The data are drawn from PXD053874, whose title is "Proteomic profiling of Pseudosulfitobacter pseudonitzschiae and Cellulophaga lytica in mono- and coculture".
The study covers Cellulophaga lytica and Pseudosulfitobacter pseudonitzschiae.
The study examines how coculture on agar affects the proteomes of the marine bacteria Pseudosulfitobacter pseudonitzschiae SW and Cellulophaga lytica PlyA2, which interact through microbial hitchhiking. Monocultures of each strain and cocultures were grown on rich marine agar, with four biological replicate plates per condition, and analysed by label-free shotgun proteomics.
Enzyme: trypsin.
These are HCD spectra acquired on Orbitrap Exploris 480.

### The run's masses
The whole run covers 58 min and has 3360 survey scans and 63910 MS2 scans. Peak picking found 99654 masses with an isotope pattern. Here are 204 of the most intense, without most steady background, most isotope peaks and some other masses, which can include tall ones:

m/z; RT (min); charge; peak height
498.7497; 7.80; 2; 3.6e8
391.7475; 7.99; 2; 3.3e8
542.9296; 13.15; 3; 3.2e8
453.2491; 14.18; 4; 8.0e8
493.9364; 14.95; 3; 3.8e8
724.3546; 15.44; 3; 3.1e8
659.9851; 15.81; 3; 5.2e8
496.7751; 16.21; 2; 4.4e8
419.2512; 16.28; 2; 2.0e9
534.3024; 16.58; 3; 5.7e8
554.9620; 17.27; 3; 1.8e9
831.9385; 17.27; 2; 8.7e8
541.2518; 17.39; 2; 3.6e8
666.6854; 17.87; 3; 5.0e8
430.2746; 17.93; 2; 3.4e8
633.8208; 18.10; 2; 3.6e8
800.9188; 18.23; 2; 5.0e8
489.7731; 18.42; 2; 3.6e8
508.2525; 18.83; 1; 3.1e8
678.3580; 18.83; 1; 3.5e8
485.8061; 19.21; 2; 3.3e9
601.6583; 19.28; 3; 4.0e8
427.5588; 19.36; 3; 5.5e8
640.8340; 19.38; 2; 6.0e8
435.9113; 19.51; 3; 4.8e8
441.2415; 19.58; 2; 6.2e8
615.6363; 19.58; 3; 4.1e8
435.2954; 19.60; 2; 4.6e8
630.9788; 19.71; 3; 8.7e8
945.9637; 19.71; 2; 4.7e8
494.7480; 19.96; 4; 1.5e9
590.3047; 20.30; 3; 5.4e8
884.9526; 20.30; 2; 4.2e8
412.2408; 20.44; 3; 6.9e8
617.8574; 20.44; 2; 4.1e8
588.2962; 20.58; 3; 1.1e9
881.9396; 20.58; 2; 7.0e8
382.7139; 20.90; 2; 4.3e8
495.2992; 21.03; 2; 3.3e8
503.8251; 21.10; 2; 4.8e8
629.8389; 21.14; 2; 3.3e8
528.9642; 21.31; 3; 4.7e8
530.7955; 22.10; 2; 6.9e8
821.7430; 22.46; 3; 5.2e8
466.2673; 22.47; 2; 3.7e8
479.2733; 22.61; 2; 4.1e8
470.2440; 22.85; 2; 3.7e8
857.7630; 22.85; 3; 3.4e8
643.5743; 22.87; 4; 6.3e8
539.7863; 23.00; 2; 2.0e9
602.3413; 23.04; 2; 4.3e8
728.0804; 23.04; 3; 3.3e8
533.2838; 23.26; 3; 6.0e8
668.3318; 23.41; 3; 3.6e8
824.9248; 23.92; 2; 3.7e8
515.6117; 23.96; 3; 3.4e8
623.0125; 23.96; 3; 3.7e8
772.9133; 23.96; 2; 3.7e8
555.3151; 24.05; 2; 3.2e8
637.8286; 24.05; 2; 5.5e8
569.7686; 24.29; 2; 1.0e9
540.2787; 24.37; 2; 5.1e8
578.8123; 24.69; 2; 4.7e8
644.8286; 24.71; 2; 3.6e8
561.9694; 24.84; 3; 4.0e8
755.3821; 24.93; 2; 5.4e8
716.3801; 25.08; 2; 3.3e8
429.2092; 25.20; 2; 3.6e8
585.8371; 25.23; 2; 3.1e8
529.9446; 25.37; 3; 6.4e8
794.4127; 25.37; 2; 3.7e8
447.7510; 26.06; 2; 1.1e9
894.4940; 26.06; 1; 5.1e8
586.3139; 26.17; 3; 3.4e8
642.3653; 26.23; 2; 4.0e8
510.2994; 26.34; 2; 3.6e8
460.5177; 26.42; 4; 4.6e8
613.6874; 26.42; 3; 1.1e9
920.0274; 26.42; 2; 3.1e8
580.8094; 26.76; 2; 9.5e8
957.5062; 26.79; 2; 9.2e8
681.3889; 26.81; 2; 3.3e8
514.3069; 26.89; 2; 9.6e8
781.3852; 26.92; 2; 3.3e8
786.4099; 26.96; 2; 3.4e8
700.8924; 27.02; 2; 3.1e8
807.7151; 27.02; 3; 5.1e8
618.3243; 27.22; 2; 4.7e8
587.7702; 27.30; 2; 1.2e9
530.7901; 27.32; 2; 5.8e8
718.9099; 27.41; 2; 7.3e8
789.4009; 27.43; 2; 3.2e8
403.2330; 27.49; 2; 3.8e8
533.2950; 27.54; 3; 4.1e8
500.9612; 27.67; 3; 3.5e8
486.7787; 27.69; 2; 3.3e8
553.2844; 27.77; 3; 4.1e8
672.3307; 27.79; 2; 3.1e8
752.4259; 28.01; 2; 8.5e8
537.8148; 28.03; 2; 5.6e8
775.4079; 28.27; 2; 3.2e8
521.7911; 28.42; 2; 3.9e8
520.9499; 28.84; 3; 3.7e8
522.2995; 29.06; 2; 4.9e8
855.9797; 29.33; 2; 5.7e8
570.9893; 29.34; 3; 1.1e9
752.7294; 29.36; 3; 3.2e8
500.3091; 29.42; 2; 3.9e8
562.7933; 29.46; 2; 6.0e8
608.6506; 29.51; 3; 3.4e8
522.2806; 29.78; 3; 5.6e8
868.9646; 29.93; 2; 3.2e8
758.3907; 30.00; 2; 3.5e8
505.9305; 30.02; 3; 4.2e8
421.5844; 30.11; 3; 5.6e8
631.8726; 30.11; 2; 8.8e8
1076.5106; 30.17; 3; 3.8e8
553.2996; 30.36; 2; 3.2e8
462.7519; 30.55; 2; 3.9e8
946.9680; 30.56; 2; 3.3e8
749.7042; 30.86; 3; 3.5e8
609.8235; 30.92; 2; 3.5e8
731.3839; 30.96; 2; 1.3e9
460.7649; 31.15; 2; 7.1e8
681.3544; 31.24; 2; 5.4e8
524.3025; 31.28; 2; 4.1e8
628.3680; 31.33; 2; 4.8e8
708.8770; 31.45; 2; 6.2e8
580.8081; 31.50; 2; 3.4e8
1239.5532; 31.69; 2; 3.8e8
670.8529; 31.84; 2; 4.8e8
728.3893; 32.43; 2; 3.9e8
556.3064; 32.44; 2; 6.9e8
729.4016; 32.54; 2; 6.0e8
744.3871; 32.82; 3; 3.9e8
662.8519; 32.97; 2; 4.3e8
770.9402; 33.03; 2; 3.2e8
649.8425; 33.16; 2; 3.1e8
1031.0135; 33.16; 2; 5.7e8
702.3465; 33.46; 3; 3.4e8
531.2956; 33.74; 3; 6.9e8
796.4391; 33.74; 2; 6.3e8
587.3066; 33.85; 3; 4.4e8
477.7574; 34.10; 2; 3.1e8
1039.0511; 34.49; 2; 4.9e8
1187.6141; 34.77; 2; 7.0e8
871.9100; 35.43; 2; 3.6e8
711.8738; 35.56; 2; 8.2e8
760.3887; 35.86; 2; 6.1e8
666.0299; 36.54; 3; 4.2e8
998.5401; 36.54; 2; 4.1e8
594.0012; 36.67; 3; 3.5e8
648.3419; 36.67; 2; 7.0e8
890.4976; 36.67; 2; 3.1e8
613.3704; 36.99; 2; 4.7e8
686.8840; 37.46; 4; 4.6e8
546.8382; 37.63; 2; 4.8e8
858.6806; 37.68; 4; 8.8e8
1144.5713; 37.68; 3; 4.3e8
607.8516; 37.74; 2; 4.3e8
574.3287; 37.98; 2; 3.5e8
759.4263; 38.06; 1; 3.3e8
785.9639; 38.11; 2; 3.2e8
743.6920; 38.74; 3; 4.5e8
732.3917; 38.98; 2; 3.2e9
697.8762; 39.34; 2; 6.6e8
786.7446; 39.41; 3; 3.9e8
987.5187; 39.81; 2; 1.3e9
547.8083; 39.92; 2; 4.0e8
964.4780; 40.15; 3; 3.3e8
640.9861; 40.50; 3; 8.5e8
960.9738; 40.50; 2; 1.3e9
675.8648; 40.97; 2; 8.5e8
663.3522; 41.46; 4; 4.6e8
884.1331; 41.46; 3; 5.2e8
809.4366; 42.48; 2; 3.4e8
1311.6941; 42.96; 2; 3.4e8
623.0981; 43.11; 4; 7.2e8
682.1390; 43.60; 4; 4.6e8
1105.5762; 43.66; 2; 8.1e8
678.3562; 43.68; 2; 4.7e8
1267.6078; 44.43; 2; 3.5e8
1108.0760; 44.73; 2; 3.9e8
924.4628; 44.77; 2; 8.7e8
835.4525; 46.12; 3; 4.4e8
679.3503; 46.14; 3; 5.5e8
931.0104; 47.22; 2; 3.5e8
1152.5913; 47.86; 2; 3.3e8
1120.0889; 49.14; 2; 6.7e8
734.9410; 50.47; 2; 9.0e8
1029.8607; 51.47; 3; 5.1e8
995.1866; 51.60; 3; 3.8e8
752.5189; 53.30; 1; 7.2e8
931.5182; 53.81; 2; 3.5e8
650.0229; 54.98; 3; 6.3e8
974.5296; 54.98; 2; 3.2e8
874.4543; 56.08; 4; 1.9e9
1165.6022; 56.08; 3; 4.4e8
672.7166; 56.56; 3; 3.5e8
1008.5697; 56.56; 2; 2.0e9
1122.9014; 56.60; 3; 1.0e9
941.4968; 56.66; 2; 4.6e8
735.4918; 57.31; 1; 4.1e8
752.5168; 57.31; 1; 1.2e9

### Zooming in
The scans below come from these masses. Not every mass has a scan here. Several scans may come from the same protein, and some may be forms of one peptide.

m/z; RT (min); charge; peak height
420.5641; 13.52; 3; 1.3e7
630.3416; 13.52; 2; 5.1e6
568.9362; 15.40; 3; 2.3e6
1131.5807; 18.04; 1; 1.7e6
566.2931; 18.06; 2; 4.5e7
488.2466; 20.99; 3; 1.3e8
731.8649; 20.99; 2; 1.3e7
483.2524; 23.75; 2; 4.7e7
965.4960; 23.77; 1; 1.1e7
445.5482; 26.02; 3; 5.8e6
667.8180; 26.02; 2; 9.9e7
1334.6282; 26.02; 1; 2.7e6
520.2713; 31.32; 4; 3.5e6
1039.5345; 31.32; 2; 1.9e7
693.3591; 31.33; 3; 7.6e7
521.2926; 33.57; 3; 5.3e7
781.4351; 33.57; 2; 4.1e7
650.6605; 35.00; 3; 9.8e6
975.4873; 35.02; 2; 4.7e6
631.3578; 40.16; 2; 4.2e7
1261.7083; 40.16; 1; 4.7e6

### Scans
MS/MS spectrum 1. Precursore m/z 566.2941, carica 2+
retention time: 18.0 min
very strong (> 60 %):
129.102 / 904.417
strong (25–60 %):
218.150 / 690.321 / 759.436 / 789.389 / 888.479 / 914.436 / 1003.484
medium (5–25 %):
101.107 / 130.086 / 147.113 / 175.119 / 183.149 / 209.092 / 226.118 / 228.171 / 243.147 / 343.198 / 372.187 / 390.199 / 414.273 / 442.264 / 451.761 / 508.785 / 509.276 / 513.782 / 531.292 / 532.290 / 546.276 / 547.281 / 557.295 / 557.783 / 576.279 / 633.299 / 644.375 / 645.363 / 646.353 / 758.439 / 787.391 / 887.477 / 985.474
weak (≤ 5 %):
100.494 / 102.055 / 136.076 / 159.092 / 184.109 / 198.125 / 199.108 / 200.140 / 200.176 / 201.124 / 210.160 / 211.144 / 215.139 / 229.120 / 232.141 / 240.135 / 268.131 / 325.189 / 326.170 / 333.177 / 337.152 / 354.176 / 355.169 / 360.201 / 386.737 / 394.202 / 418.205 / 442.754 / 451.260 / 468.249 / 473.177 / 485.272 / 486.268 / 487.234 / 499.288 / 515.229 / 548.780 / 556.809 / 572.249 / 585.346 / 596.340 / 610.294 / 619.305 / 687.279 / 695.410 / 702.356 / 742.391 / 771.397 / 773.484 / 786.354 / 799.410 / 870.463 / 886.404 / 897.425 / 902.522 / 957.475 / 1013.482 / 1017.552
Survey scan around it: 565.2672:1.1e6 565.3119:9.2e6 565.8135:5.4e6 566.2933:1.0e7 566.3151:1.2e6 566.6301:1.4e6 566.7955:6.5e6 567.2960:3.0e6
Possible identities:
1. KVDVGGWGDAK	99%
Protein: Inorganic pyrophosphatase (ppa, F0RD79)
Labelled peaks: {"y1": 147.113, "y2": 218.150, "y3": 333.177, "y4": 390.199, "y5": 576.279, "y6": 633.299, "y7": 690.321, "y8": 789.389, "y9": 904.417, "y10": 1003.484, "b2": 228.171, "b3": 343.198, "b4": 442.264, "b5": 499.288, "b7": 742.391, "b8": 799.410, "b9": 914.436, "b10": 985.474, "y1-H2O": 129.102, "y1-NH3": 130.086, "y2-H2O": 200.140, "y2-NH3": 201.124, "y4-H2O": 372.187, "y7-NH3 2+": 337.152, "y9-H2O": 886.404, "b2-H2O": 210.160, "b2-NH3": 211.144, "b3-H2O": 325.189, "b3-NH3": 326.170, "a1": 101.107, "a2": 200.176, "a4": 414.273, "a10": 957.475, "precursor-NH3 2+": 557.783, "imm W": 159.092}
Probably co-isolated: NKELVWQGR [z=2] - y1 175.119, y2 232.141, b2 243.147, y3 360.201, b4 485.272, y4 546.276, y7 887.477

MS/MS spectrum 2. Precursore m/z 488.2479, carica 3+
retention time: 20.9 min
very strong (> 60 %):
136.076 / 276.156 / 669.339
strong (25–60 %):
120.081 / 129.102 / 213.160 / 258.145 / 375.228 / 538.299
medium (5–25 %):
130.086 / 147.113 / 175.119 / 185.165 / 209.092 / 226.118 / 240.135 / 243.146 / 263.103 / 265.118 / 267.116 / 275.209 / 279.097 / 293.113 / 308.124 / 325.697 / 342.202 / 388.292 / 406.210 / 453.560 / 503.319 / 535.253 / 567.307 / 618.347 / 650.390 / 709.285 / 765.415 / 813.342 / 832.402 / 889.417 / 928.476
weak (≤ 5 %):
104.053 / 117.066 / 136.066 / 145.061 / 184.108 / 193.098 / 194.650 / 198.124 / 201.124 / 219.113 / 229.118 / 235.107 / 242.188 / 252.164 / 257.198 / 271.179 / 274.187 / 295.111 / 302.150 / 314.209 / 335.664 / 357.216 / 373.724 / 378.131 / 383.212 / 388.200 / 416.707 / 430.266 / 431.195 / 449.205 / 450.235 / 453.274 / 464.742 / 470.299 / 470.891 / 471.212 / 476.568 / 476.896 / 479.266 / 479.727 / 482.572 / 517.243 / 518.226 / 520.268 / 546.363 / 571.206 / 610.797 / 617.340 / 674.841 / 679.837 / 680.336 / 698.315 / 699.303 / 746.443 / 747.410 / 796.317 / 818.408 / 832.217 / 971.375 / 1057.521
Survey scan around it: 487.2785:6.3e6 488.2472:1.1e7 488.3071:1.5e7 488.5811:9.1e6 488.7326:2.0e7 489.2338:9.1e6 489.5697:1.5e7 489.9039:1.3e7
Possible identities:
1. NKYEYDFDLKK	99%
Protein: Inorganic pyrophosphatase (ppa, F0RD79)
Labelled peaks: {"y1": 147.113, "y2": 275.209, "y3": 388.292, "y3 2+": 194.650, "y4": 503.319, "y4 2+": 252.164, "y5": 650.390, "y5 2+": 325.697, "y6": 765.415, "y6 2+": 383.212, "y7": 928.476, "y7 2+": 464.742, "y8": 1057.521, "y9 2+": 610.797, "y10 2+": 674.841, "y10 3+": 450.235, "b2": 243.146, "b3": 406.210, "b4": 535.253, "b5": 698.315, "b6": 813.342, "y1-H2O": 129.102, "y1-NH3": 130.086, "y2-H2O": 257.198, "y6-H2O": 747.410, "b2-NH3": 226.118, "b3-H2O": 388.200, "b4-H2O": 517.243, "b4-NH3": 518.226, "b6-NH3": 796.317, "precursor-NH3 3+": 482.572, "int DLK": 357.216, "int DFD": 378.131, "int YEYD": 571.206, "imm F": 120.081, "imm Y": 136.076}

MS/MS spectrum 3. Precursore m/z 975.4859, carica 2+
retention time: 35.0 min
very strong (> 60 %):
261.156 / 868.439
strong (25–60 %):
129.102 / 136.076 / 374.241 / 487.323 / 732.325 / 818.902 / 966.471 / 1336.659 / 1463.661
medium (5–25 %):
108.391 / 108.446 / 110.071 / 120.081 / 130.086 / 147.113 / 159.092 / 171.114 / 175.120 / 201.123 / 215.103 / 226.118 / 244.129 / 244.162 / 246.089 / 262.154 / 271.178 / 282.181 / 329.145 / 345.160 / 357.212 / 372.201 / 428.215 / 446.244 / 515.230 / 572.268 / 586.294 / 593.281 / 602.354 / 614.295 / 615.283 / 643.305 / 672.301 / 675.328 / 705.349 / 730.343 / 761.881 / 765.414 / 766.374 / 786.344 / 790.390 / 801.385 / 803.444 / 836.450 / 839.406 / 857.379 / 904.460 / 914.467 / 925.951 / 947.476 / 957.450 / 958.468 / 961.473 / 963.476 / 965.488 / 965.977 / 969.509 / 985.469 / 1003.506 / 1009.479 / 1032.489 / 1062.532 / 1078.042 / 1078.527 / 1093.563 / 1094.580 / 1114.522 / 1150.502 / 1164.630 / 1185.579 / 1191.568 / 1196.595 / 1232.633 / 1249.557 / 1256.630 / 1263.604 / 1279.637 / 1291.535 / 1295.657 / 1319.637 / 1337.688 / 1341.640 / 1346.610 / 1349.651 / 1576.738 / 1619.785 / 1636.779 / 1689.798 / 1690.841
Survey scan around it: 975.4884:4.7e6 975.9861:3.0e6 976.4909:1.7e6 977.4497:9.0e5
Possible identities:
1. VDVGGWGDAKEAYDILNK	99%
Protein: Inorganic pyrophosphatase (ppa, F0RD79)
Labelled peaks: {"y1": 147.113, "y2": 261.156, "y3": 374.241, "y4": 487.323, "y5": 602.354, "y6": 765.414, "y7": 836.450, "y8": 965.488, "y10": 1164.630, "y11": 1279.637, "y12": 1336.659, "y13 2+": 761.881, "y14 2+": 790.390, "y15": 1636.779, "y15 2+": 818.902, "y16 2+": 868.439, "y17 2+": 925.951, "b2": 215.103, "b5": 428.215, "b6": 614.295, "b8": 786.344, "b9": 857.379, "b10": 985.469, "b11": 1114.522, "b12 2+": 593.281, "b14": 1463.661, "b14 2+": 732.325, "b15": 1576.738, "b16": 1689.798, "y1-H2O": 129.102, "y1-NH3": 130.086, "y2-NH3": 244.129, "y3-NH3": 357.212, "y8-H2O": 947.476, "y12-NH3": 1319.637, "y15-NH3": 1619.785, "a6": 586.294, "precursor-H2O 2+": 966.471, "int DVGG": 329.145, "imm Y": 136.076, "imm W": 159.092}

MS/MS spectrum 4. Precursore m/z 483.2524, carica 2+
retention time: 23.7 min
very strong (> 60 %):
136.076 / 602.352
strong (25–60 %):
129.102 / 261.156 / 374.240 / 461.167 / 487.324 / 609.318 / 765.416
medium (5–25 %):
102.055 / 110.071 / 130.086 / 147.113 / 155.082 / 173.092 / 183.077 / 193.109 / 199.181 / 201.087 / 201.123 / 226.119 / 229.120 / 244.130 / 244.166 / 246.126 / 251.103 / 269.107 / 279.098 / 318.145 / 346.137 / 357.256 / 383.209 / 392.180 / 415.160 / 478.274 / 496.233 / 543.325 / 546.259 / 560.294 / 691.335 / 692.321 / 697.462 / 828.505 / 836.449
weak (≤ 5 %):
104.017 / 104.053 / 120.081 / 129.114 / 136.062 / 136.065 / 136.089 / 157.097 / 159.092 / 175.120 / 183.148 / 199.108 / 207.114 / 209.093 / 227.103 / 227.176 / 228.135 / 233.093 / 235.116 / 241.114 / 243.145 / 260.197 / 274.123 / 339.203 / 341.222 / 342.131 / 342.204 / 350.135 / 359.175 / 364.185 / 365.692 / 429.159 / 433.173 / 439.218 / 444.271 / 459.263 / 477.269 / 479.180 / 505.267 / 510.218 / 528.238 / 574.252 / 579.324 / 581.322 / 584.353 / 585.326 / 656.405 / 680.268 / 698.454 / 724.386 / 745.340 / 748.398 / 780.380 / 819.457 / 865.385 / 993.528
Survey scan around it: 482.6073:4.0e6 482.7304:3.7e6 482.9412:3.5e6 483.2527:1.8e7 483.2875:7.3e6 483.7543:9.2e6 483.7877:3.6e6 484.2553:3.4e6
Relative to scan 3, the neutral mass is about 984.47 Da lighter. Recurring here: that scan's y1, y2, y3, y4, y5, y6 and y7.
Possible identities:
1. EAYDILNK	99%
Protein: Inorganic pyrophosphatase (ppa, F0RD79)
Labelled peaks: {"y1": 147.113, "y2": 261.156, "y3": 374.240, "y4": 487.324, "y4 2+": 244.166, "y5": 602.352, "y6": 765.416, "y6 2+": 383.209, "y7": 836.449, "b2": 201.087, "b4": 479.180, "y1-H2O": 129.102, "y1-NH3": 130.086, "y2-H2O": 243.145, "y2-NH3": 244.130, "y5-NH3": 585.326, "b2-H2O": 183.077, "b3-H2O": 346.137, "b4-H2O": 461.167, "b5-H2O": 574.252, "a1": 102.055, "a2": 173.092, "int IL-CO": 199.181, "int DI-CO": 201.123, "int IL": 227.176, "int LN": 228.135, "int DI": 229.120, "int YD-CO": 251.103, "int YD": 279.098, "int ILN": 341.222, "int DIL": 342.204, "int AYD": 350.135, "int YDI": 392.180, "int YDIL": 505.267, "imm Y": 136.076}
Probably co-isolated: HMLNIPIK [z=2] - y2 260.197, b2 269.107, b4 496.233, b5 609.318, y6 697.462, b7 819.457, y7 828.505

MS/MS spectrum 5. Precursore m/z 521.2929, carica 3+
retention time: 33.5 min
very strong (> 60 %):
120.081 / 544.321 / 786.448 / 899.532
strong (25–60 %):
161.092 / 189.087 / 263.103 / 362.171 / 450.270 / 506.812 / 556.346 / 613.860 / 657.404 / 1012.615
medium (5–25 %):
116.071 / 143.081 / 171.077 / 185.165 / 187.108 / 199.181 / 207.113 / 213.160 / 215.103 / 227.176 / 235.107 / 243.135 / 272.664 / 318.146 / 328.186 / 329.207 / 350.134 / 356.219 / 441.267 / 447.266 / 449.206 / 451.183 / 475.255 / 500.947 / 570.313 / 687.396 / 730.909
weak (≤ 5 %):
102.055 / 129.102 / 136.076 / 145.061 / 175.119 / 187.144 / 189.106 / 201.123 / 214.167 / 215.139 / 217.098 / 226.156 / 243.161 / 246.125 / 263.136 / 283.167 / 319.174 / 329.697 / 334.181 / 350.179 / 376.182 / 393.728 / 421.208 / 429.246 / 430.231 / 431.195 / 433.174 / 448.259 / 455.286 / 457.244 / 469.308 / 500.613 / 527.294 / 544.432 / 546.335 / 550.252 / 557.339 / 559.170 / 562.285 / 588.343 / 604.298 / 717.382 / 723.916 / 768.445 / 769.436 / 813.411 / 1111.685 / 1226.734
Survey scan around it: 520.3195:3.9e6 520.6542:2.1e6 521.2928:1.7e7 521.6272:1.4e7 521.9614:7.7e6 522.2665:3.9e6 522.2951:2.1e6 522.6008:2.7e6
Possible identities:
1. TSFDVLIEIPKGSR	99%
Protein: Inorganic pyrophosphatase (ppa, F0RD79)
Labelled peaks: {"y1": 175.119, "y3": 319.174, "y4": 447.266, "y5": 544.321, "y5 2+": 272.664, "y6": 657.404, "y6 2+": 329.207, "y7": 786.448, "y7 2+": 393.728, "y8": 899.532, "y8 2+": 450.270, "y9": 1012.615, "y9 2+": 506.812, "y10": 1111.685, "y10 2+": 556.346, "y11 2+": 613.860, "y12 2+": 687.396, "y13 2+": 730.909, "b2": 189.087, "b4": 451.183, "b5": 550.252, "y5-NH3": 527.294, "y7-H2O": 768.445, "y8-H2O 2+": 441.267, "b2-H2O": 171.077, "b3-H2O": 318.146, "b4-H2O": 433.174, "a2": 161.092, "int GS": 145.061, "int VL-CO": 185.165, "int DV-CO": 187.108, "int LI-CO": 199.181, "int SF-CO": 207.113, "int VL": 213.160, "int DV": 215.103, "int IE-CO": 215.139, "int SF-H2O": 217.098, "int PK": 226.156, "int LI": 227.176, "int SF": 235.107, "int IE": 243.135, "int FD": 263.103, "int DVL": 328.186, "int SFD": 350.134, "int LIE": 356.219, "int FDV": 362.171, "int SFDV": 449.206, "int VLIE": 455.286, "int FDVL": 475.255, "imm E": 102.055, "imm F": 120.081}

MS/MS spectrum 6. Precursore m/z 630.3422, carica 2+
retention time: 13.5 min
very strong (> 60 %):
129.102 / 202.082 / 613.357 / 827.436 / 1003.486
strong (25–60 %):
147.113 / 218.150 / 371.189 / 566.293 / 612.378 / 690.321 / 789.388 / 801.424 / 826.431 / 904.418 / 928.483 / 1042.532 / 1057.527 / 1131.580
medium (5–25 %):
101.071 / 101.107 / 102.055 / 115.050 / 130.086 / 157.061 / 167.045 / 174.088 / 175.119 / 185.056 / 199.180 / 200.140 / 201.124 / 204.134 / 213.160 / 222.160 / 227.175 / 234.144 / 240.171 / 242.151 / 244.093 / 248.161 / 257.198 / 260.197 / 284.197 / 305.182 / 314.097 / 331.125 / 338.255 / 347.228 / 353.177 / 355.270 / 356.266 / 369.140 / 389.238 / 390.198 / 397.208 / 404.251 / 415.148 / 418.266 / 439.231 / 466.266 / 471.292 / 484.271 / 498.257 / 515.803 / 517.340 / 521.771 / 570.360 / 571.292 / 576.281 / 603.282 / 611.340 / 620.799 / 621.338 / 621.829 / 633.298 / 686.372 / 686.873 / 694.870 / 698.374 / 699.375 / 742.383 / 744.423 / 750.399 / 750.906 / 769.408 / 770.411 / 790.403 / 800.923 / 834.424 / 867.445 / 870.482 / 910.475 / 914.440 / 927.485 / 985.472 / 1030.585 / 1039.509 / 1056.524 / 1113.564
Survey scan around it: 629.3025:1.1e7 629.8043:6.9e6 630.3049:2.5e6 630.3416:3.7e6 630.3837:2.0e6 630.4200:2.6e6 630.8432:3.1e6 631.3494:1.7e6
Against scan 1, this peptide measures about 128.10 Da heavier. Shared peaks include scan 1's y2, y4, y5, y6, y7, y8, y9 and y10. Shifted by that mass: that scan's b2 to 356.266 (b3 here), b3 to 471.292 (b4 here), b4 to 570.360 (b5 here), b7 to 870.482 (b8 here), b9 to 1042.532 (b10 here).
Possible identities:
1. KKVDVGGWGDAK	99%
Protein: Inorganic pyrophosphatase (ppa, F0RD79)
Labelled peaks: {"y1": 147.113, "y2": 218.150, "y4": 390.198, "y5": 576.281, "y6": 633.298, "y7": 690.321, "y8": 789.388, "y9": 904.418, "y10": 1003.486, "y11": 1131.580, "y11 2+": 566.293, "b2": 257.198, "b3": 356.266, "b4": 471.292, "b5": 570.360, "b8": 870.482, "b10": 1042.532, "b10 2+": 521.771, "b11": 1113.564, "y1-H2O": 129.102, "y1-NH3": 130.086, "y2-H2O": 200.140, "y2-NH3": 201.124, "y10-H2O": 985.472, "b2-NH3": 240.171, "b3-H2O": 338.255, "b9-NH3": 910.475, "a1": 101.107, "precursor-H2O 2+": 621.338, "precursor-NH3 2+": 621.829, "int GDA": 244.093}
Probably co-isolated: SNETGASLTYSK [z=2] - b2 202.082, y2 234.144, b3 331.125, y3 397.208, y4 498.257, y5 611.340, y6 698.374, y7 769.408, y8 826.431, y9 927.485, y10 1056.524

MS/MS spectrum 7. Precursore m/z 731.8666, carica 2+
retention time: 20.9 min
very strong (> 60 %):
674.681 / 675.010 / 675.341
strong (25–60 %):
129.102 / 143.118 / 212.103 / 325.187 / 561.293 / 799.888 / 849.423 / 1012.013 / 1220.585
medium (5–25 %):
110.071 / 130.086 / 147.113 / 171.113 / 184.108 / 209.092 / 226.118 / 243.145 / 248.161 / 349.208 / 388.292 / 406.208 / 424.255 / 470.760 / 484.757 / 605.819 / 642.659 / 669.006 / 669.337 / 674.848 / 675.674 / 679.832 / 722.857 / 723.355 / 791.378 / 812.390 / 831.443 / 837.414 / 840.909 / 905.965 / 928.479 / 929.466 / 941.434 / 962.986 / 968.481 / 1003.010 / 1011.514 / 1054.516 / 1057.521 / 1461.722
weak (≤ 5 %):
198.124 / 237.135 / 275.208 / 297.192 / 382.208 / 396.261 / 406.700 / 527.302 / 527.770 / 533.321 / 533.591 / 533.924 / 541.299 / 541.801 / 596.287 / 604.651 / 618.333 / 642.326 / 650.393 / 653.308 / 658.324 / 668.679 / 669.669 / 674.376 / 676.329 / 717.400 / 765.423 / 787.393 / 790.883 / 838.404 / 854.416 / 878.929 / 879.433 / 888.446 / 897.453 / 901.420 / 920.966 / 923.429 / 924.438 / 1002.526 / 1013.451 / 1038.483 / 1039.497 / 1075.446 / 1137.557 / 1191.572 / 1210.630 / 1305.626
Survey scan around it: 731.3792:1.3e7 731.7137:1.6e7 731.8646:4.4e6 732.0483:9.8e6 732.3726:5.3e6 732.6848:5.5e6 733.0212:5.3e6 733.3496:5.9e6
Same neutral mass as scan 2, at another charge and at about the same time. Recurring here: scan 2's y1, y2, y3, y5, y6, y7, y8 and y10 2+.
Possible identities:
1. NKYEYDFDLKK	90%
Protein: Inorganic pyrophosphatase (ppa, F0RD79)
Labelled peaks: {"y1": 147.113, "y2": 275.208, "y3": 388.292, "y5": 650.393, "y6": 765.423, "y7": 928.479, "y8": 1057.521, "y9": 1220.585, "y10 2+": 674.848, "b2": 243.145, "b3": 406.208, "b8": 1075.446, "y1-H2O": 129.102, "y1-NH3": 130.086, "b2-NH3": 226.118, "precursor-H2O 2+": 722.857, "precursor-NH3 2+": 723.355}
Probably co-isolated: GIPNIVHGVNHLEHNPDTTK [z=3] - b2 171.113, y2 248.161, y3 349.208, b4 382.208, y7 812.390, y8 941.434, y9 1054.516, y10 1191.572, y11 1305.626

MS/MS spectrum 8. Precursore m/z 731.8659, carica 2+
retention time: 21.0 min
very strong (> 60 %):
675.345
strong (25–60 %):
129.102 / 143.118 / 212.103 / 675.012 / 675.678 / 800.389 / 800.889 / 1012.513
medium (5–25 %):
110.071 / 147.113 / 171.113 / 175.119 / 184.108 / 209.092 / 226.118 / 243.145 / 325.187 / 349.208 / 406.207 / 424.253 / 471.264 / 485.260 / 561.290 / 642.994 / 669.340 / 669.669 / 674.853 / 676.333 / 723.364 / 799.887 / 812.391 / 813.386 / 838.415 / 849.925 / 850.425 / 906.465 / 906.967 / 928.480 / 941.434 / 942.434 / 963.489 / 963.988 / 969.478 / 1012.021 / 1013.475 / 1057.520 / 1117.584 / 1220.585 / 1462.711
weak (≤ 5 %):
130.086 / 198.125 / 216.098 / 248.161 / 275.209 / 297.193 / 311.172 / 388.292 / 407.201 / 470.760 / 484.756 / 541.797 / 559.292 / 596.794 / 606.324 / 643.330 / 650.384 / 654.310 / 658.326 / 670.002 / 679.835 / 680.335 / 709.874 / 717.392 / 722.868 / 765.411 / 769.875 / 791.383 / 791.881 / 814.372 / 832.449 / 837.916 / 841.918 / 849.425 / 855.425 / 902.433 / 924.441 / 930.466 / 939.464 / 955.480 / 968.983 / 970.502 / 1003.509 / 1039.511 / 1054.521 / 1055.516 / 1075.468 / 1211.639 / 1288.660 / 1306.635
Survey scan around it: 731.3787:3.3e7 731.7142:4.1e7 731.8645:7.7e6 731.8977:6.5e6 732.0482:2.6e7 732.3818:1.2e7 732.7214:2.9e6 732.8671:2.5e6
The same precursor as scan 7 and at about the same time. The peaks in common include that scan's y2, y3, y5, y6, y7, y8, y9 and y10 2+.
Possible identities:
1. NKYEYDFDLKK	90%
Protein: Inorganic pyrophosphatase (ppa, F0RD79)
Labelled peaks: {"y1": 147.113, "y2": 275.209, "y3": 388.292, "y5": 650.384, "y6": 765.411, "y7": 928.480, "y8": 1057.520, "y9": 1220.585, "y10 2+": 674.853, "b2": 243.145, "b3": 406.207, "y1-H2O": 129.102, "y1-NH3": 130.086, "y8-H2O": 1039.511, "b2-NH3": 226.118, "precursor-H2O 2+": 722.868, "precursor-NH3 2+": 723.364}
Probably co-isolated: GIPNIVHGVNHLEHNPDTTK [z=3] - b2 171.113, y2 248.161, y3 349.208, y5 561.290, y7 812.391, y8 941.434, y9 1054.521

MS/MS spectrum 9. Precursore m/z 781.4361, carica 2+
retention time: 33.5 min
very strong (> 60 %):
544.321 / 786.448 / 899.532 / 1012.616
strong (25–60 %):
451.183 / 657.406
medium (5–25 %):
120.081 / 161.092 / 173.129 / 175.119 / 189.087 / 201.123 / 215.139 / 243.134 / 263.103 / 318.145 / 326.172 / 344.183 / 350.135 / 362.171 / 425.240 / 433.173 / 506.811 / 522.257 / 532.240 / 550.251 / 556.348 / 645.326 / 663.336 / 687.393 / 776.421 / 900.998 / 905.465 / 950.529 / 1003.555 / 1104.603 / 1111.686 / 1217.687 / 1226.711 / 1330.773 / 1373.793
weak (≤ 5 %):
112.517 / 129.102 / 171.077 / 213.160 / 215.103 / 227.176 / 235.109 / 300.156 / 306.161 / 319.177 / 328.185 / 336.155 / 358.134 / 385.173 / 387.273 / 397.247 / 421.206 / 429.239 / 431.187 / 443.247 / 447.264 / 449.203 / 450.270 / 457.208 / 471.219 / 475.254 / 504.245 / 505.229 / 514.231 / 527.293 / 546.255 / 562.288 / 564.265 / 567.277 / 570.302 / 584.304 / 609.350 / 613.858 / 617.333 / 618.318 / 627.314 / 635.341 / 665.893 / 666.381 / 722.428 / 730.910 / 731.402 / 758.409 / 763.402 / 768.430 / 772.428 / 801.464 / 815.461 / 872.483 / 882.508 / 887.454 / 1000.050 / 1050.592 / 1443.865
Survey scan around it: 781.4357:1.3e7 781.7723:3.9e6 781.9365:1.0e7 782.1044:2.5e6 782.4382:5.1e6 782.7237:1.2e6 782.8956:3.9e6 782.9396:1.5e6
The same neutral mass as scan 5, at another charge and at about the same time. The peaks in common include scan 5's y8 2+, y9, y9 2+, y10, y10 2+, y11 2+, y12 2+ and y13 2+.
Possible identities:
1. TSFDVLIEIPKGSR	99%
Protein: Inorganic pyrophosphatase (ppa, F0RD79)
Labelled peaks: {"y1": 175.119, "y3": 319.177, "y4": 447.264, "y5": 544.321, "y6": 657.406, "y7": 786.448, "y8": 899.532, "y8 2+": 450.270, "y9": 1012.616, "y9 2+": 506.811, "y10": 1111.686, "y10 2+": 556.348, "y11": 1226.711, "y11 2+": 613.858, "y12": 1373.793, "y12 2+": 687.393, "y13 2+": 730.910, "b2": 189.087, "b3": 336.155, "b4": 451.183, "b5": 550.251, "b6": 663.336, "b7": 776.421, "b8": 905.465, "y5-NH3": 527.293, "y7-H2O": 768.430, "y8-NH3": 882.508, "b2-H2O": 171.077, "b3-H2O": 318.145, "b4-H2O": 433.173, "b5-H2O": 532.240, "b6-H2O": 645.326, "b7-H2O": 758.409, "b8-H2O": 887.454, "a2": 161.092, "a5": 522.257, "a6": 635.341, "precursor-H2O 2+": 772.428, "int VL": 213.160, "int DV": 215.103, "int IE-CO": 215.139, "int LI": 227.176, "int SF": 235.109, "int IE": 243.134, "int FD": 263.103, "int DVL": 328.185, "int SFD": 350.135, "int FDV": 362.171, "int SFDV": 449.203, "int FDVL": 475.254, "imm F": 120.081}

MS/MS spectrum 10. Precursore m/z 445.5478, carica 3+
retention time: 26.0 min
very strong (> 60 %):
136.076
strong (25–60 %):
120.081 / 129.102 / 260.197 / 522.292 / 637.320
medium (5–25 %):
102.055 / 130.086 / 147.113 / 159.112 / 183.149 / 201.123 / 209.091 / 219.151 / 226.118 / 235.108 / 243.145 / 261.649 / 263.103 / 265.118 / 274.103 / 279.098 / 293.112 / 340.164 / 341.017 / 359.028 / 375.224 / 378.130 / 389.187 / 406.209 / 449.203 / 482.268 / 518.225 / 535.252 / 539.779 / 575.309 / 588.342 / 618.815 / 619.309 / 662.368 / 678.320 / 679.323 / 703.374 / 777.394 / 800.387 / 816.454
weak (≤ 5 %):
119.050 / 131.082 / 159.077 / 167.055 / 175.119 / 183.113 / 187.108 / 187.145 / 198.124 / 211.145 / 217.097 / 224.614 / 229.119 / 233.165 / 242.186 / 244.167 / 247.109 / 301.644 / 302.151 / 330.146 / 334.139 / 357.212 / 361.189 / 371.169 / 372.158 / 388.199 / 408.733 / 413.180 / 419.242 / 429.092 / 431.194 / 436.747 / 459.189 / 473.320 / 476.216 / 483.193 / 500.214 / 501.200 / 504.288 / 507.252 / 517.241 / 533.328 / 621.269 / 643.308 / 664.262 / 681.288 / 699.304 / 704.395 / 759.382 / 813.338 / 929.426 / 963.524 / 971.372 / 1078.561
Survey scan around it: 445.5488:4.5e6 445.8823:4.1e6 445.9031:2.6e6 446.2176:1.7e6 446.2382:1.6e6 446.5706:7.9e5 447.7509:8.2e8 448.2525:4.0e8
Relative to scan 8, the neutral mass is about 128.10 Da lighter. The peaks in common include scan 8's b2, b3 and y1. Shifted by that mass: that scan's y3 to 260.197 (y2 here), y5 to 522.292 (y4 here), y6 to 637.320 (y5 here), y7 to 800.387 (y6 here), y8 to 929.426 (y7 here).
Possible identities:
1. NKYEYDFDLK	99%
Protein: Inorganic pyrophosphatase (ppa, F0RD79)
Labelled peaks: {"y1": 147.113, "y2": 260.197, "y3": 375.224, "y4": 522.292, "y4 2+": 261.649, "y5": 637.320, "y6": 800.387, "y7": 929.426, "b2": 243.145, "b3": 406.209, "b4": 535.252, "b6": 813.338, "y1-H2O": 129.102, "y1-NH3": 130.086, "y2-H2O": 242.186, "y3-H2O": 357.212, "y5-H2O": 619.309, "b2-NH3": 226.118, "b3-H2O": 388.199, "b3-NH3": 389.187, "b4-H2O": 517.241, "b4-NH3": 518.225, "b5-NH3": 681.288, "a4": 507.252, "int DL-CO": 201.123, "int DL": 229.119, "int DF-CO": 235.108, "int DF": 263.103, "int YE-CO": 265.118, "int YD": 279.098, "int YE": 293.112, "int DFD": 378.130, "imm E": 102.055, "imm F": 120.081, "imm Y": 136.076}

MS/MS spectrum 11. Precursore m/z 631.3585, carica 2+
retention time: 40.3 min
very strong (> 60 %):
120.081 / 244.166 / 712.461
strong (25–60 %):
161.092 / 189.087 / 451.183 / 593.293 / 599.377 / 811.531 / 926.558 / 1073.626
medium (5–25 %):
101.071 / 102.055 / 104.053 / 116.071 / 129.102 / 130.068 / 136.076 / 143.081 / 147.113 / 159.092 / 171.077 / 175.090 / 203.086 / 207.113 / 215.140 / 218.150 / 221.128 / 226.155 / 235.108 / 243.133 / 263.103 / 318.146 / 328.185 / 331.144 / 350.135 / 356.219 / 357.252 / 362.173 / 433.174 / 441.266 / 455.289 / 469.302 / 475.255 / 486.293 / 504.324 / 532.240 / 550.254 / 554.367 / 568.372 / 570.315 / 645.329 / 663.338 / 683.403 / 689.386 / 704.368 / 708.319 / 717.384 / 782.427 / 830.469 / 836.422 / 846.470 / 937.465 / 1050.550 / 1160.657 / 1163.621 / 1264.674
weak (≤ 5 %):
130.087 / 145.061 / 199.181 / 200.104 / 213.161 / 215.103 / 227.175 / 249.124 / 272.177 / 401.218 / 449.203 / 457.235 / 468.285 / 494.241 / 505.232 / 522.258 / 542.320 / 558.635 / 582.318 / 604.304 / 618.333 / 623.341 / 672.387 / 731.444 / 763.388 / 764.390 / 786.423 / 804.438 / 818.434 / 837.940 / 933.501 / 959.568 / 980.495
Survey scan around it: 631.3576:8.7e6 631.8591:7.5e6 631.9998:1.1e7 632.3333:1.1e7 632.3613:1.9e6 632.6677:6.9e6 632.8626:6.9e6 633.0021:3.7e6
Relative to scan 5, this peptide measures about 300.15 Da lighter. Shared peaks include scan 5's b2, b4 and b5. Shifted by that mass: scan 5's y4 to 147.113 (y1 here), y5 to 244.166 (y2 here), y6 to 357.252 (y3 here), y7 to 486.293 (y4 here), y8 to 599.377 (y5 here).
Possible identities:
1. TSFDVLIEIPK	99%
Protein: Inorganic pyrophosphatase (ppa, F0RD79)
Labelled peaks: {"y1": 147.113, "y2": 244.166, "y3": 357.252, "y4": 486.293, "y5": 599.377, "y6": 712.461, "y7": 811.531, "y8": 926.558, "y9": 1073.626, "y10": 1160.657, "b2": 189.087, "b4": 451.183, "b5": 550.254, "b6": 663.338, "y1-H2O": 129.102, "y1-NH3": 130.087, "y2-H2O": 226.155, "y4-H2O": 468.285, "b2-H2O": 171.077, "b3-H2O": 318.146, "b4-H2O": 433.174, "b5-H2O": 532.240, "b6-H2O": 645.329, "a2": 161.092, "a5": 522.258, "int LI-CO": 199.181, "int SF-CO": 207.113, "int VL": 213.161, "int DV": 215.103, "int IE-CO": 215.140, "int LI": 227.175, "int SF": 235.108, "int IE": 243.133, "int FD": 263.103, "int DVL": 328.185, "int SFD": 350.135, "int LIE": 356.219, "int FDV": 362.173, "int SFDV": 449.203, "int VLIE": 455.289, "int LIEI": 469.302, "int FDVL": 475.255, "imm E": 102.055, "imm F": 120.081}
Probably co-isolated: MAQWLTLITKDPYDAK [z=3] - b2 203.086, y2 218.150, b3 331.144, y5 593.293, y6 708.319, y7 836.422, y8 937.465, y9 1050.550, y11 1264.674

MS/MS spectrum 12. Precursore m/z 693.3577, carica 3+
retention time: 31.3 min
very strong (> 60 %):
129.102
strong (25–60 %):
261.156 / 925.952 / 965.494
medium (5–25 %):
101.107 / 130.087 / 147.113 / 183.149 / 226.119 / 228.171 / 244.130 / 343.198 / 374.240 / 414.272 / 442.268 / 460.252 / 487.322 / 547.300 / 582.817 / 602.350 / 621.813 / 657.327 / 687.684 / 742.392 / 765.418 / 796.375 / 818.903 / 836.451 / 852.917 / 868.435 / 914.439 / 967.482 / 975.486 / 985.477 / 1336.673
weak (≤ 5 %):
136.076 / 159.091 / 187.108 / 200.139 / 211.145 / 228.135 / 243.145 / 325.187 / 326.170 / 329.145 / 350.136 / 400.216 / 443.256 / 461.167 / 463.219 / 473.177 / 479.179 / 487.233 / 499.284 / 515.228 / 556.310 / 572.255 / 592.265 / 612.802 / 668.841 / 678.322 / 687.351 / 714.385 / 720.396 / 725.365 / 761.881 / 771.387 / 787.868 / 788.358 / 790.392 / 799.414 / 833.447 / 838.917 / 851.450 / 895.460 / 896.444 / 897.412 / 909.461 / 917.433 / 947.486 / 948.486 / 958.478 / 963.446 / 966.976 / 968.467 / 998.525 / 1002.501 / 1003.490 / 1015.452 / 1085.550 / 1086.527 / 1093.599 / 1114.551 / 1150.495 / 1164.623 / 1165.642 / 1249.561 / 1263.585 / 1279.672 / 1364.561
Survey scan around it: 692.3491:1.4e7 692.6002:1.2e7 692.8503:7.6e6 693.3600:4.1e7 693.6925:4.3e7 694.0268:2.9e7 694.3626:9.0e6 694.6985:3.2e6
Against scan 3, the neutral mass is about 128.09 Da heavier. Recurring here: scan 3's y8, y10, y12, y13 2+, y14 2+, y15 2+, y16 2+ and y17 2+. Moved by the same mass: scan 3's b2 to 343.198 (b3 here), b5 to 556.310 (b6 here), b6 to 742.392 (b7 here), b8 to 914.439 (b9 here), b9 to 985.477 (b10 here).
Possible identities:
1. KVDVGGWGDAKEAYDILNK	99%
Protein: Inorganic pyrophosphatase (ppa, F0RD79)
Labelled peaks: {"y1": 147.113, "y2": 261.156, "y3": 374.240, "y4": 487.322, "y5": 602.350, "y6": 765.418, "y7": 836.451, "y8": 965.494, "y9": 1093.599, "y9 2+": 547.300, "y10": 1164.623, "y10 2+": 582.817, "y12": 1336.673, "y12 2+": 668.841, "y13 2+": 761.881, "y14 2+": 790.392, "y15 2+": 818.903, "y16 2+": 868.435, "y17 2+": 925.952, "y18 2+": 975.486, "b2": 228.171, "b3": 343.198, "b4": 442.268, "b5": 499.284, "b6": 556.310, "b7": 742.392, "b8": 799.414, "b9": 914.439, "b10": 985.477, "b12 2+": 621.813, "b13 2+": 657.327, "b15 2+": 796.375, "b16 2+": 852.917, "b17 2+": 909.461, "y1-H2O": 129.102, "y1-NH3": 130.087, "y2-H2O": 243.145, "y2-NH3": 244.130, "y8-H2O": 947.486, "y17-NH3 2+": 917.433, "y18-NH3 2+": 966.976, "b2-NH3": 211.145, "b3-H2O": 325.187, "b3-NH3": 326.170, "b7-NH3": 725.365, "b9-NH3": 897.412, "b12-H2O 2+": 612.802, "b15-NH3 2+": 787.868, "a1": 101.107, "a4": 414.272, "precursor-H2O 3+": 687.351, "precursor-NH3 3+": 687.684, "int AK": 200.139, "int LN": 228.135, "int DVGG": 329.145, "int AYD": 350.136, "int AYDI": 463.219, "int EAYD": 479.179, "imm Y": 136.076, "imm W": 159.091, "y8-H2O isotope": 948.486, "y18-NH3 2+ isotope": 967.482}

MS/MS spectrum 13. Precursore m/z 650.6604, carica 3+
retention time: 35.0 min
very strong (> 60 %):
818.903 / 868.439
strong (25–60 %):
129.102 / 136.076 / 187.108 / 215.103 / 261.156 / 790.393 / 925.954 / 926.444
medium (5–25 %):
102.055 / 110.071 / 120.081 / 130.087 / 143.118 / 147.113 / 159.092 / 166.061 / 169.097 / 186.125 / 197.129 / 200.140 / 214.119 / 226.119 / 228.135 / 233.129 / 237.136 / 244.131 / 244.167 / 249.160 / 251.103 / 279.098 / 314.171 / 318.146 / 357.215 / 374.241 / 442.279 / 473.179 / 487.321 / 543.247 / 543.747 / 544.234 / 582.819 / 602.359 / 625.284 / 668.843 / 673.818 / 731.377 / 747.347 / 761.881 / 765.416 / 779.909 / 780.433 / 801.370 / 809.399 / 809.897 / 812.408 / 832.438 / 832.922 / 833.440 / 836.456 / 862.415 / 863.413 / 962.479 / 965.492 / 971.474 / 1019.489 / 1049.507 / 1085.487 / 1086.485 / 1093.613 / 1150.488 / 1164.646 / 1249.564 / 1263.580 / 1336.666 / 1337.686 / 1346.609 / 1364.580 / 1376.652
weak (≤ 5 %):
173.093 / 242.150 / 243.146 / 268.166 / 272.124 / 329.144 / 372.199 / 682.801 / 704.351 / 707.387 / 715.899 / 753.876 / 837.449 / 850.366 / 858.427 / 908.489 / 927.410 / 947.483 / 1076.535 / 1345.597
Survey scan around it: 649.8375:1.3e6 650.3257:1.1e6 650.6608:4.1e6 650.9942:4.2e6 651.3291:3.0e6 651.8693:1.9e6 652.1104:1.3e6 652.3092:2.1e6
The same neutral mass as scan 3, in a different charge state and at about the same time. Recurring here: that scan's y7, y8, y12, y13 2+, y14 2+, y15 2+, y16 2+ and y17 2+.
Possible identities:
1. VDVGGWGDAKEAYDILNK	99%
Protein: Inorganic pyrophosphatase (ppa, F0RD79)
Labelled peaks: {"y1": 147.113, "y2": 261.156, "y3": 374.241, "y4": 487.321, "y4 2+": 244.167, "y5": 602.359, "y6": 765.416, "y7": 836.456, "y8": 965.492, "y10 2+": 582.819, "y12": 1336.666, "y12 2+": 668.843, "y13 2+": 761.881, "y14 2+": 790.393, "y15 2+": 818.903, "y16 2+": 868.439, "y17 2+": 925.954, "b2": 215.103, "b3": 314.171, "y1-H2O": 129.102, "y1-NH3": 130.087, "y2-H2O": 243.146, "y2-NH3": 244.131, "y3-NH3": 357.215, "y8-H2O": 947.483, "y15-H2O 2+": 809.897, "a2": 187.108, "int AK": 200.140, "int VGG": 214.119, "int LN": 228.135, "int YD-CO": 251.103, "int DVG": 272.124, "int YD": 279.098, "int DVGG": 329.144, "imm E": 102.055, "imm Y": 136.076, "imm W": 159.092}

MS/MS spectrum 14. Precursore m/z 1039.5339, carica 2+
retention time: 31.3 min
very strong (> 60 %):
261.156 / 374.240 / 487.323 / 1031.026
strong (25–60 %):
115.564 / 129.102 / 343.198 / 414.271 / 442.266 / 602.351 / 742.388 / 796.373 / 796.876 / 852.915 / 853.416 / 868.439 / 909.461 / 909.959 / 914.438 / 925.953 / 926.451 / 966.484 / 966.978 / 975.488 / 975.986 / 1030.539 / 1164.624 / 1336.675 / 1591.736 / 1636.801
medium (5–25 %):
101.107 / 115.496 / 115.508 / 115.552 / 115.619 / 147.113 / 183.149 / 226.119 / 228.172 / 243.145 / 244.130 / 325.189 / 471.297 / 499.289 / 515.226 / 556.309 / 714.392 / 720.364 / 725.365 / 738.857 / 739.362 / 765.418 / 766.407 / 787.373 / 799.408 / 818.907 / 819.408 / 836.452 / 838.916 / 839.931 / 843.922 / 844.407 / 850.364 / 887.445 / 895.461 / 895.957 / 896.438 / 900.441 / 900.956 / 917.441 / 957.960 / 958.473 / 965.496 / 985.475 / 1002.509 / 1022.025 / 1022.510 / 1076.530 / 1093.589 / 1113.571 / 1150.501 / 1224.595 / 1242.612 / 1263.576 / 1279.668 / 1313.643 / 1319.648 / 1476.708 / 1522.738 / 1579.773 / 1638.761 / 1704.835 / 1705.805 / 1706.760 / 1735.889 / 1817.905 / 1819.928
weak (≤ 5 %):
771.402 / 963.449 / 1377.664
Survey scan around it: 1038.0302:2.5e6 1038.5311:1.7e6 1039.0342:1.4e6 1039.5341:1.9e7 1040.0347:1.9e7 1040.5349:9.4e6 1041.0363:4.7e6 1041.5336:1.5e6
The same neutral mass as scan 12, in a different charge state and at about the same time. Shared peaks include scan 12's y8, y9, y10, y12, y15 2+, y16 2+, y17 2+ and y18 2+.
Possible identities:
1. KVDVGGWGDAKEAYDILNK	99%
Protein: Inorganic pyrophosphatase (ppa, F0RD79)
Labelled peaks: {"y1": 147.113, "y2": 261.156, "y3": 374.240, "y4": 487.323, "y5": 602.351, "y6": 765.418, "y7": 836.452, "y8": 965.496, "y9": 1093.589, "y10": 1164.624, "y11": 1279.668, "y12": 1336.675, "y13": 1522.738, "y14": 1579.773, "y15": 1636.801, "y15 2+": 818.907, "y16 2+": 868.439, "y17 2+": 925.953, "y18 2+": 975.488, "b2": 228.172, "b3": 343.198, "b4": 442.266, "b5": 499.289, "b6": 556.309, "b7": 742.388, "b8": 799.408, "b9": 914.438, "b10": 985.475, "b11": 1113.571, "b12": 1242.612, "b13": 1313.643, "b14": 1476.708, "b14 2+": 738.857, "b15": 1591.736, "b15 2+": 796.373, "b16": 1704.835, "b16 2+": 852.915, "b17": 1817.905, "b17 2+": 909.461, "b18 2+": 966.484, "y1-H2O": 129.102, "y2-H2O": 243.145, "y2-NH3": 244.130, "y12-NH3": 1319.648, "y17-NH3 2+": 917.441, "y18-NH3 2+": 966.978, "b3-H2O": 325.189, "b7-NH3": 725.365, "b9-H2O": 896.438, "b12-H2O": 1224.595, "b15-H2O 2+": 787.373, "b16-H2O 2+": 843.922, "b16-NH3 2+": 844.407, "b17-H2O 2+": 900.441, "b17-NH3 2+": 900.956, "b18-NH3 2+": 957.960, "a1": 101.107, "a4": 414.271, "a7": 714.392, "precursor-H2O 2+": 1030.539, "precursor-NH3 2+": 1031.026, "b14 2+ isotope": 739.362, "b15 2+ isotope": 796.876, "y15 2+ isotope": 819.408, "b16 2+ isotope": 853.416, "b17 2+ isotope": 909.959, "y17 2+ isotope": 926.451, "y18 2+ isotope": 975.986}

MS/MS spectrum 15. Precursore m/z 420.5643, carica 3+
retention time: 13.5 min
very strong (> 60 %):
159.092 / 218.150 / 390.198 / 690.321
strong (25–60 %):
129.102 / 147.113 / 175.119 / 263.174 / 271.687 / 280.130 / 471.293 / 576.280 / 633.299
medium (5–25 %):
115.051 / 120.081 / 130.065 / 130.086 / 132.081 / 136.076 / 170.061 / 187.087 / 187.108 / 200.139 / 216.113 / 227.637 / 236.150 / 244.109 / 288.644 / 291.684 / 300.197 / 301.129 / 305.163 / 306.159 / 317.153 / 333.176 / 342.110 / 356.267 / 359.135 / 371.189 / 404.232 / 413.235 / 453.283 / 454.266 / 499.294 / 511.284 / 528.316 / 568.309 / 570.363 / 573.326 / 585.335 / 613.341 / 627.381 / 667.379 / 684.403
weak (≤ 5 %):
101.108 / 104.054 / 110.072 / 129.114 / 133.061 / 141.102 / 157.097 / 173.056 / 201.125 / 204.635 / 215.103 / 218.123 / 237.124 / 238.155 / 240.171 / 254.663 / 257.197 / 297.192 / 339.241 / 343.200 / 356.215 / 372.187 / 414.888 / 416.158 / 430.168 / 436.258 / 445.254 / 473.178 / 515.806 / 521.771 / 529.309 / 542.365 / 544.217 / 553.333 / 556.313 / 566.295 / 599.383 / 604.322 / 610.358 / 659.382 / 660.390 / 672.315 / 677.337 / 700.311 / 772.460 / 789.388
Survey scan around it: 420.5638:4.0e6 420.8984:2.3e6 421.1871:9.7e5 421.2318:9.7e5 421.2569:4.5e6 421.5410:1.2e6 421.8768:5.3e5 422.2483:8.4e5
Same neutral mass as scan 6, at another charge and at about the same time. The peaks in common include that scan's y1, y2, y4, y5, y6, y7, y8 and y11 2+.
Possible identities:
1. KKVDVGGWGDAK	99%
Protein: Inorganic pyrophosphatase (ppa, F0RD79)
Labelled peaks: {"y1": 147.113, "y2": 218.150, "y3": 333.176, "y4": 390.198, "y5": 576.280, "y5 2+": 288.644, "y6": 633.299, "y6 2+": 317.153, "y7": 690.321, "y8": 789.388, "y11 2+": 566.295, "b2": 257.197, "b2 2+": 129.102, "b3": 356.267, "b4": 471.293, "b4 2+": 236.150, "b5": 570.363, "b6": 627.381, "b7": 684.403, "b10 2+": 521.771, "y1-NH3": 130.086, "y2-H2O": 200.139, "y2-NH3": 201.125, "y4-H2O": 372.187, "y4-NH3 2+": 187.087, "y5-NH3 2+": 280.130, "y7-H2O": 672.315, "b2-NH3": 240.171, "b3-NH3": 339.241, "b4-H2O": 453.283, "b4-NH3": 454.266, "b4-NH3 2+": 227.637, "b5-NH3": 553.333, "b6-NH3": 610.358, "b7-NH3": 667.379, "a1": 101.108, "a5": 542.365, "precursor-NH3 3+": 414.888, "int GG": 115.051, "int VG": 157.097, "int GD": 173.056, "int VD-CO": 187.108, "int VD": 215.103, "int GW-CO": 216.113, "int GW": 244.109, "int GGW": 301.129, "int KVD": 343.200, "int WGD": 359.135, "int GWGD": 416.158, "imm W": 159.092}

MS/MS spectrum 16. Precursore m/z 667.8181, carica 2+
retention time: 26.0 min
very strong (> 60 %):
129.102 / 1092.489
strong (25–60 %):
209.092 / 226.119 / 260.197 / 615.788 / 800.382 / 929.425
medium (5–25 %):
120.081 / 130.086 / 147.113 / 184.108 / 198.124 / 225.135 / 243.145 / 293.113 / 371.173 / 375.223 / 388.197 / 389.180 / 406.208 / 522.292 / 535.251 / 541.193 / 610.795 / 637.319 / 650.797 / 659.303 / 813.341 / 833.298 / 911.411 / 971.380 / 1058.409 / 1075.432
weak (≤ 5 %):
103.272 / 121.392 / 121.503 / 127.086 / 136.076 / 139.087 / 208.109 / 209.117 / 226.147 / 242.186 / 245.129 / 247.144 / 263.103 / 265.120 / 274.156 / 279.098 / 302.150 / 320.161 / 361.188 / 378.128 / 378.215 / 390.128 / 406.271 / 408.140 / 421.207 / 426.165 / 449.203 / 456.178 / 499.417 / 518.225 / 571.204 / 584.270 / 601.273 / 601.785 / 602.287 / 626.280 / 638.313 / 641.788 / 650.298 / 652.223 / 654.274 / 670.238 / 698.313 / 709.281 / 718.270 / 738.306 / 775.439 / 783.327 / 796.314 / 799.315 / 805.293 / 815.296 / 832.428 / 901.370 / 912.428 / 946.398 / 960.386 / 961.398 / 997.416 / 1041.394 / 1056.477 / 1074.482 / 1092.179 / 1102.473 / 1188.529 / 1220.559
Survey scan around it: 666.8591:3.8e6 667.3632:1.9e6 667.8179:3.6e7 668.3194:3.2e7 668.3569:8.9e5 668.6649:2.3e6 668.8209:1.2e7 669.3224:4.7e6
The same neutral mass as scan 10, at another charge and at about the same time. Recurring here: scan 10's b6, y1, y2, y3, y4, y5, y6 and y7.
Possible identities:
1. NKYEYDFDLK	99%
Protein: Inorganic pyrophosphatase (ppa, F0RD79)
Labelled peaks: {"y1": 147.113, "y2": 260.197, "y3": 375.223, "y4": 522.292, "y5": 637.319, "y6": 800.382, "y7": 929.425, "y8": 1092.489, "y9 2+": 610.795, "b2": 243.145, "b3": 406.208, "b4": 535.251, "b5": 698.313, "b6": 813.341, "b8": 1075.432, "b9": 1188.529, "y1-H2O": 129.102, "y1-NH3": 130.086, "y2-H2O": 242.186, "y7-H2O": 911.411, "y8-H2O": 1074.482, "y9-H2O 2+": 601.785, "y9-NH3 2+": 602.287, "b2-H2O": 225.135, "b2-NH3": 226.119, "b3-H2O": 388.197, "b3-NH3": 389.180, "b4-NH3": 518.225, "b6-NH3": 796.314, "b8-NH3": 1058.409, "a3": 378.215, "precursor-NH3 2+": 659.303, "int DF": 263.103, "int YE-CO": 265.120, "int YD": 279.098, "int YE": 293.113, "int DFD": 378.128, "int EYD-H2O": 390.128, "int EYD": 408.140, "int KYE": 421.207, "int YDF": 426.165, "int YEY": 456.178, "int YDFD": 541.193, "int YEYD": 571.204, "int KYEY": 584.270, "imm F": 120.081, "imm Y": 136.076}

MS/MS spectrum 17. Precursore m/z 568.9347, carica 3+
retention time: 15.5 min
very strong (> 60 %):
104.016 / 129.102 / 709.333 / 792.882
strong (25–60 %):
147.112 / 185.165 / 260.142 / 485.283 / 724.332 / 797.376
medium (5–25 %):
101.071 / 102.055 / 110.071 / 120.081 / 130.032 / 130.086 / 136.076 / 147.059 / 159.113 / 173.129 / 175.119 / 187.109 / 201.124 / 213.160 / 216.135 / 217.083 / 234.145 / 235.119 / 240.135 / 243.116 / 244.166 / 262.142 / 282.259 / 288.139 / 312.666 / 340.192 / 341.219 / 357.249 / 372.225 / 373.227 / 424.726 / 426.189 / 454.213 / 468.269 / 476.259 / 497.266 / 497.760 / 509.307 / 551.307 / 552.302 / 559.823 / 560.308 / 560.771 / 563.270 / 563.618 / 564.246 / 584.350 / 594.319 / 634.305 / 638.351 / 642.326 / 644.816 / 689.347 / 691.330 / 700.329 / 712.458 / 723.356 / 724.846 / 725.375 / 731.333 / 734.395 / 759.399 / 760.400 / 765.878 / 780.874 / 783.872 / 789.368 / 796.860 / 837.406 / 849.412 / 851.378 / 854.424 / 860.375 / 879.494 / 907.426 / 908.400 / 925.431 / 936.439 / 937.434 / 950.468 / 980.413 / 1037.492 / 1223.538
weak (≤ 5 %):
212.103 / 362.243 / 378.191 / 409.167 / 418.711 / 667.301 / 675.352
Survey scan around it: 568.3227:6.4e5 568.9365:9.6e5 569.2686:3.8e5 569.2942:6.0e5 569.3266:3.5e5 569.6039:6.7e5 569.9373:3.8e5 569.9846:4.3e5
Possible identities:
1. C[+71.0371]IERYDESEFKSK	90%
Protein: Inorganic pyrophosphatase (ppa, F0RD79)
Labelled peaks: {"y1": 147.112, "y2": 234.145, "y3": 362.243, "y4": 509.307, "y5": 638.351, "y6": 725.375, "y7": 854.424, "y10 2+": 644.816, "y11 2+": 709.333, "y12 2+": 765.878, "b2": 288.139, "b6": 851.378, "b6 2+": 426.189, "b7": 980.413, "y1-H2O": 129.102, "y1-NH3": 130.086, "y2-H2O": 216.135, "y7-NH3": 837.406, "y7-H2O 2+": 418.711, "y11-H2O 2+": 700.329, "a1": 147.059, "a2": 260.142, "precursor-NH3 3+": 563.270, "imm E": 102.055, "imm F": 120.081, "imm Y": 136.076}

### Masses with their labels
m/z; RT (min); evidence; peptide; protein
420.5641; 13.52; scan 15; KKVDVGGWGDAK; ppa
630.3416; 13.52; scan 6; KKVDVGGWGDAK; ppa
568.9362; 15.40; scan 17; C[+71.0371]IERYDESEFKSK; ppa
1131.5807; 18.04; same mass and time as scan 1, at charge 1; KVDVGGWGDAK; ppa
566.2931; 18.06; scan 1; KVDVGGWGDAK; ppa
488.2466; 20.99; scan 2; NKYEYDFDLKK; ppa
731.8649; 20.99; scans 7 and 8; NKYEYDFDLKK; ppa
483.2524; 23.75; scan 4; EAYDILNK; ppa
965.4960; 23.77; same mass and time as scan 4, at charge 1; EAYDILNK; ppa
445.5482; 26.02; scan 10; NKYEYDFDLK; ppa
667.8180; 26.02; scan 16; NKYEYDFDLK; ppa
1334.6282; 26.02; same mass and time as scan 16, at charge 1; NKYEYDFDLK; ppa
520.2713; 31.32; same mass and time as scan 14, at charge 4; KVDVGGWGDAKEAYDILNK; ppa
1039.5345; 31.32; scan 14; KVDVGGWGDAKEAYDILNK; ppa
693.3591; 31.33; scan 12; KVDVGGWGDAKEAYDILNK; ppa
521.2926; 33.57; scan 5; TSFDVLIEIPKGSR; ppa
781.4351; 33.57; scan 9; TSFDVLIEIPKGSR; ppa
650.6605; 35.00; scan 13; VDVGGWGDAKEAYDILNK; ppa
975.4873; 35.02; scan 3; VDVGGWGDAKEAYDILNK; ppa
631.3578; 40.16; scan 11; TSFDVLIEIPK; ppa
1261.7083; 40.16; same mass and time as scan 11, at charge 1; TSFDVLIEIPK; ppa

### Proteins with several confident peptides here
- Scans 1, 2, 3, 4, 5, 6, 7, 8, 9, 10, 11, 12, 13, 14, 15, 16 and 17: 10 peptides of Inorganic pyrophosphatase (ppa, F0RD79). These scans cover residues 7-31 and 138-170 of its 175 residues.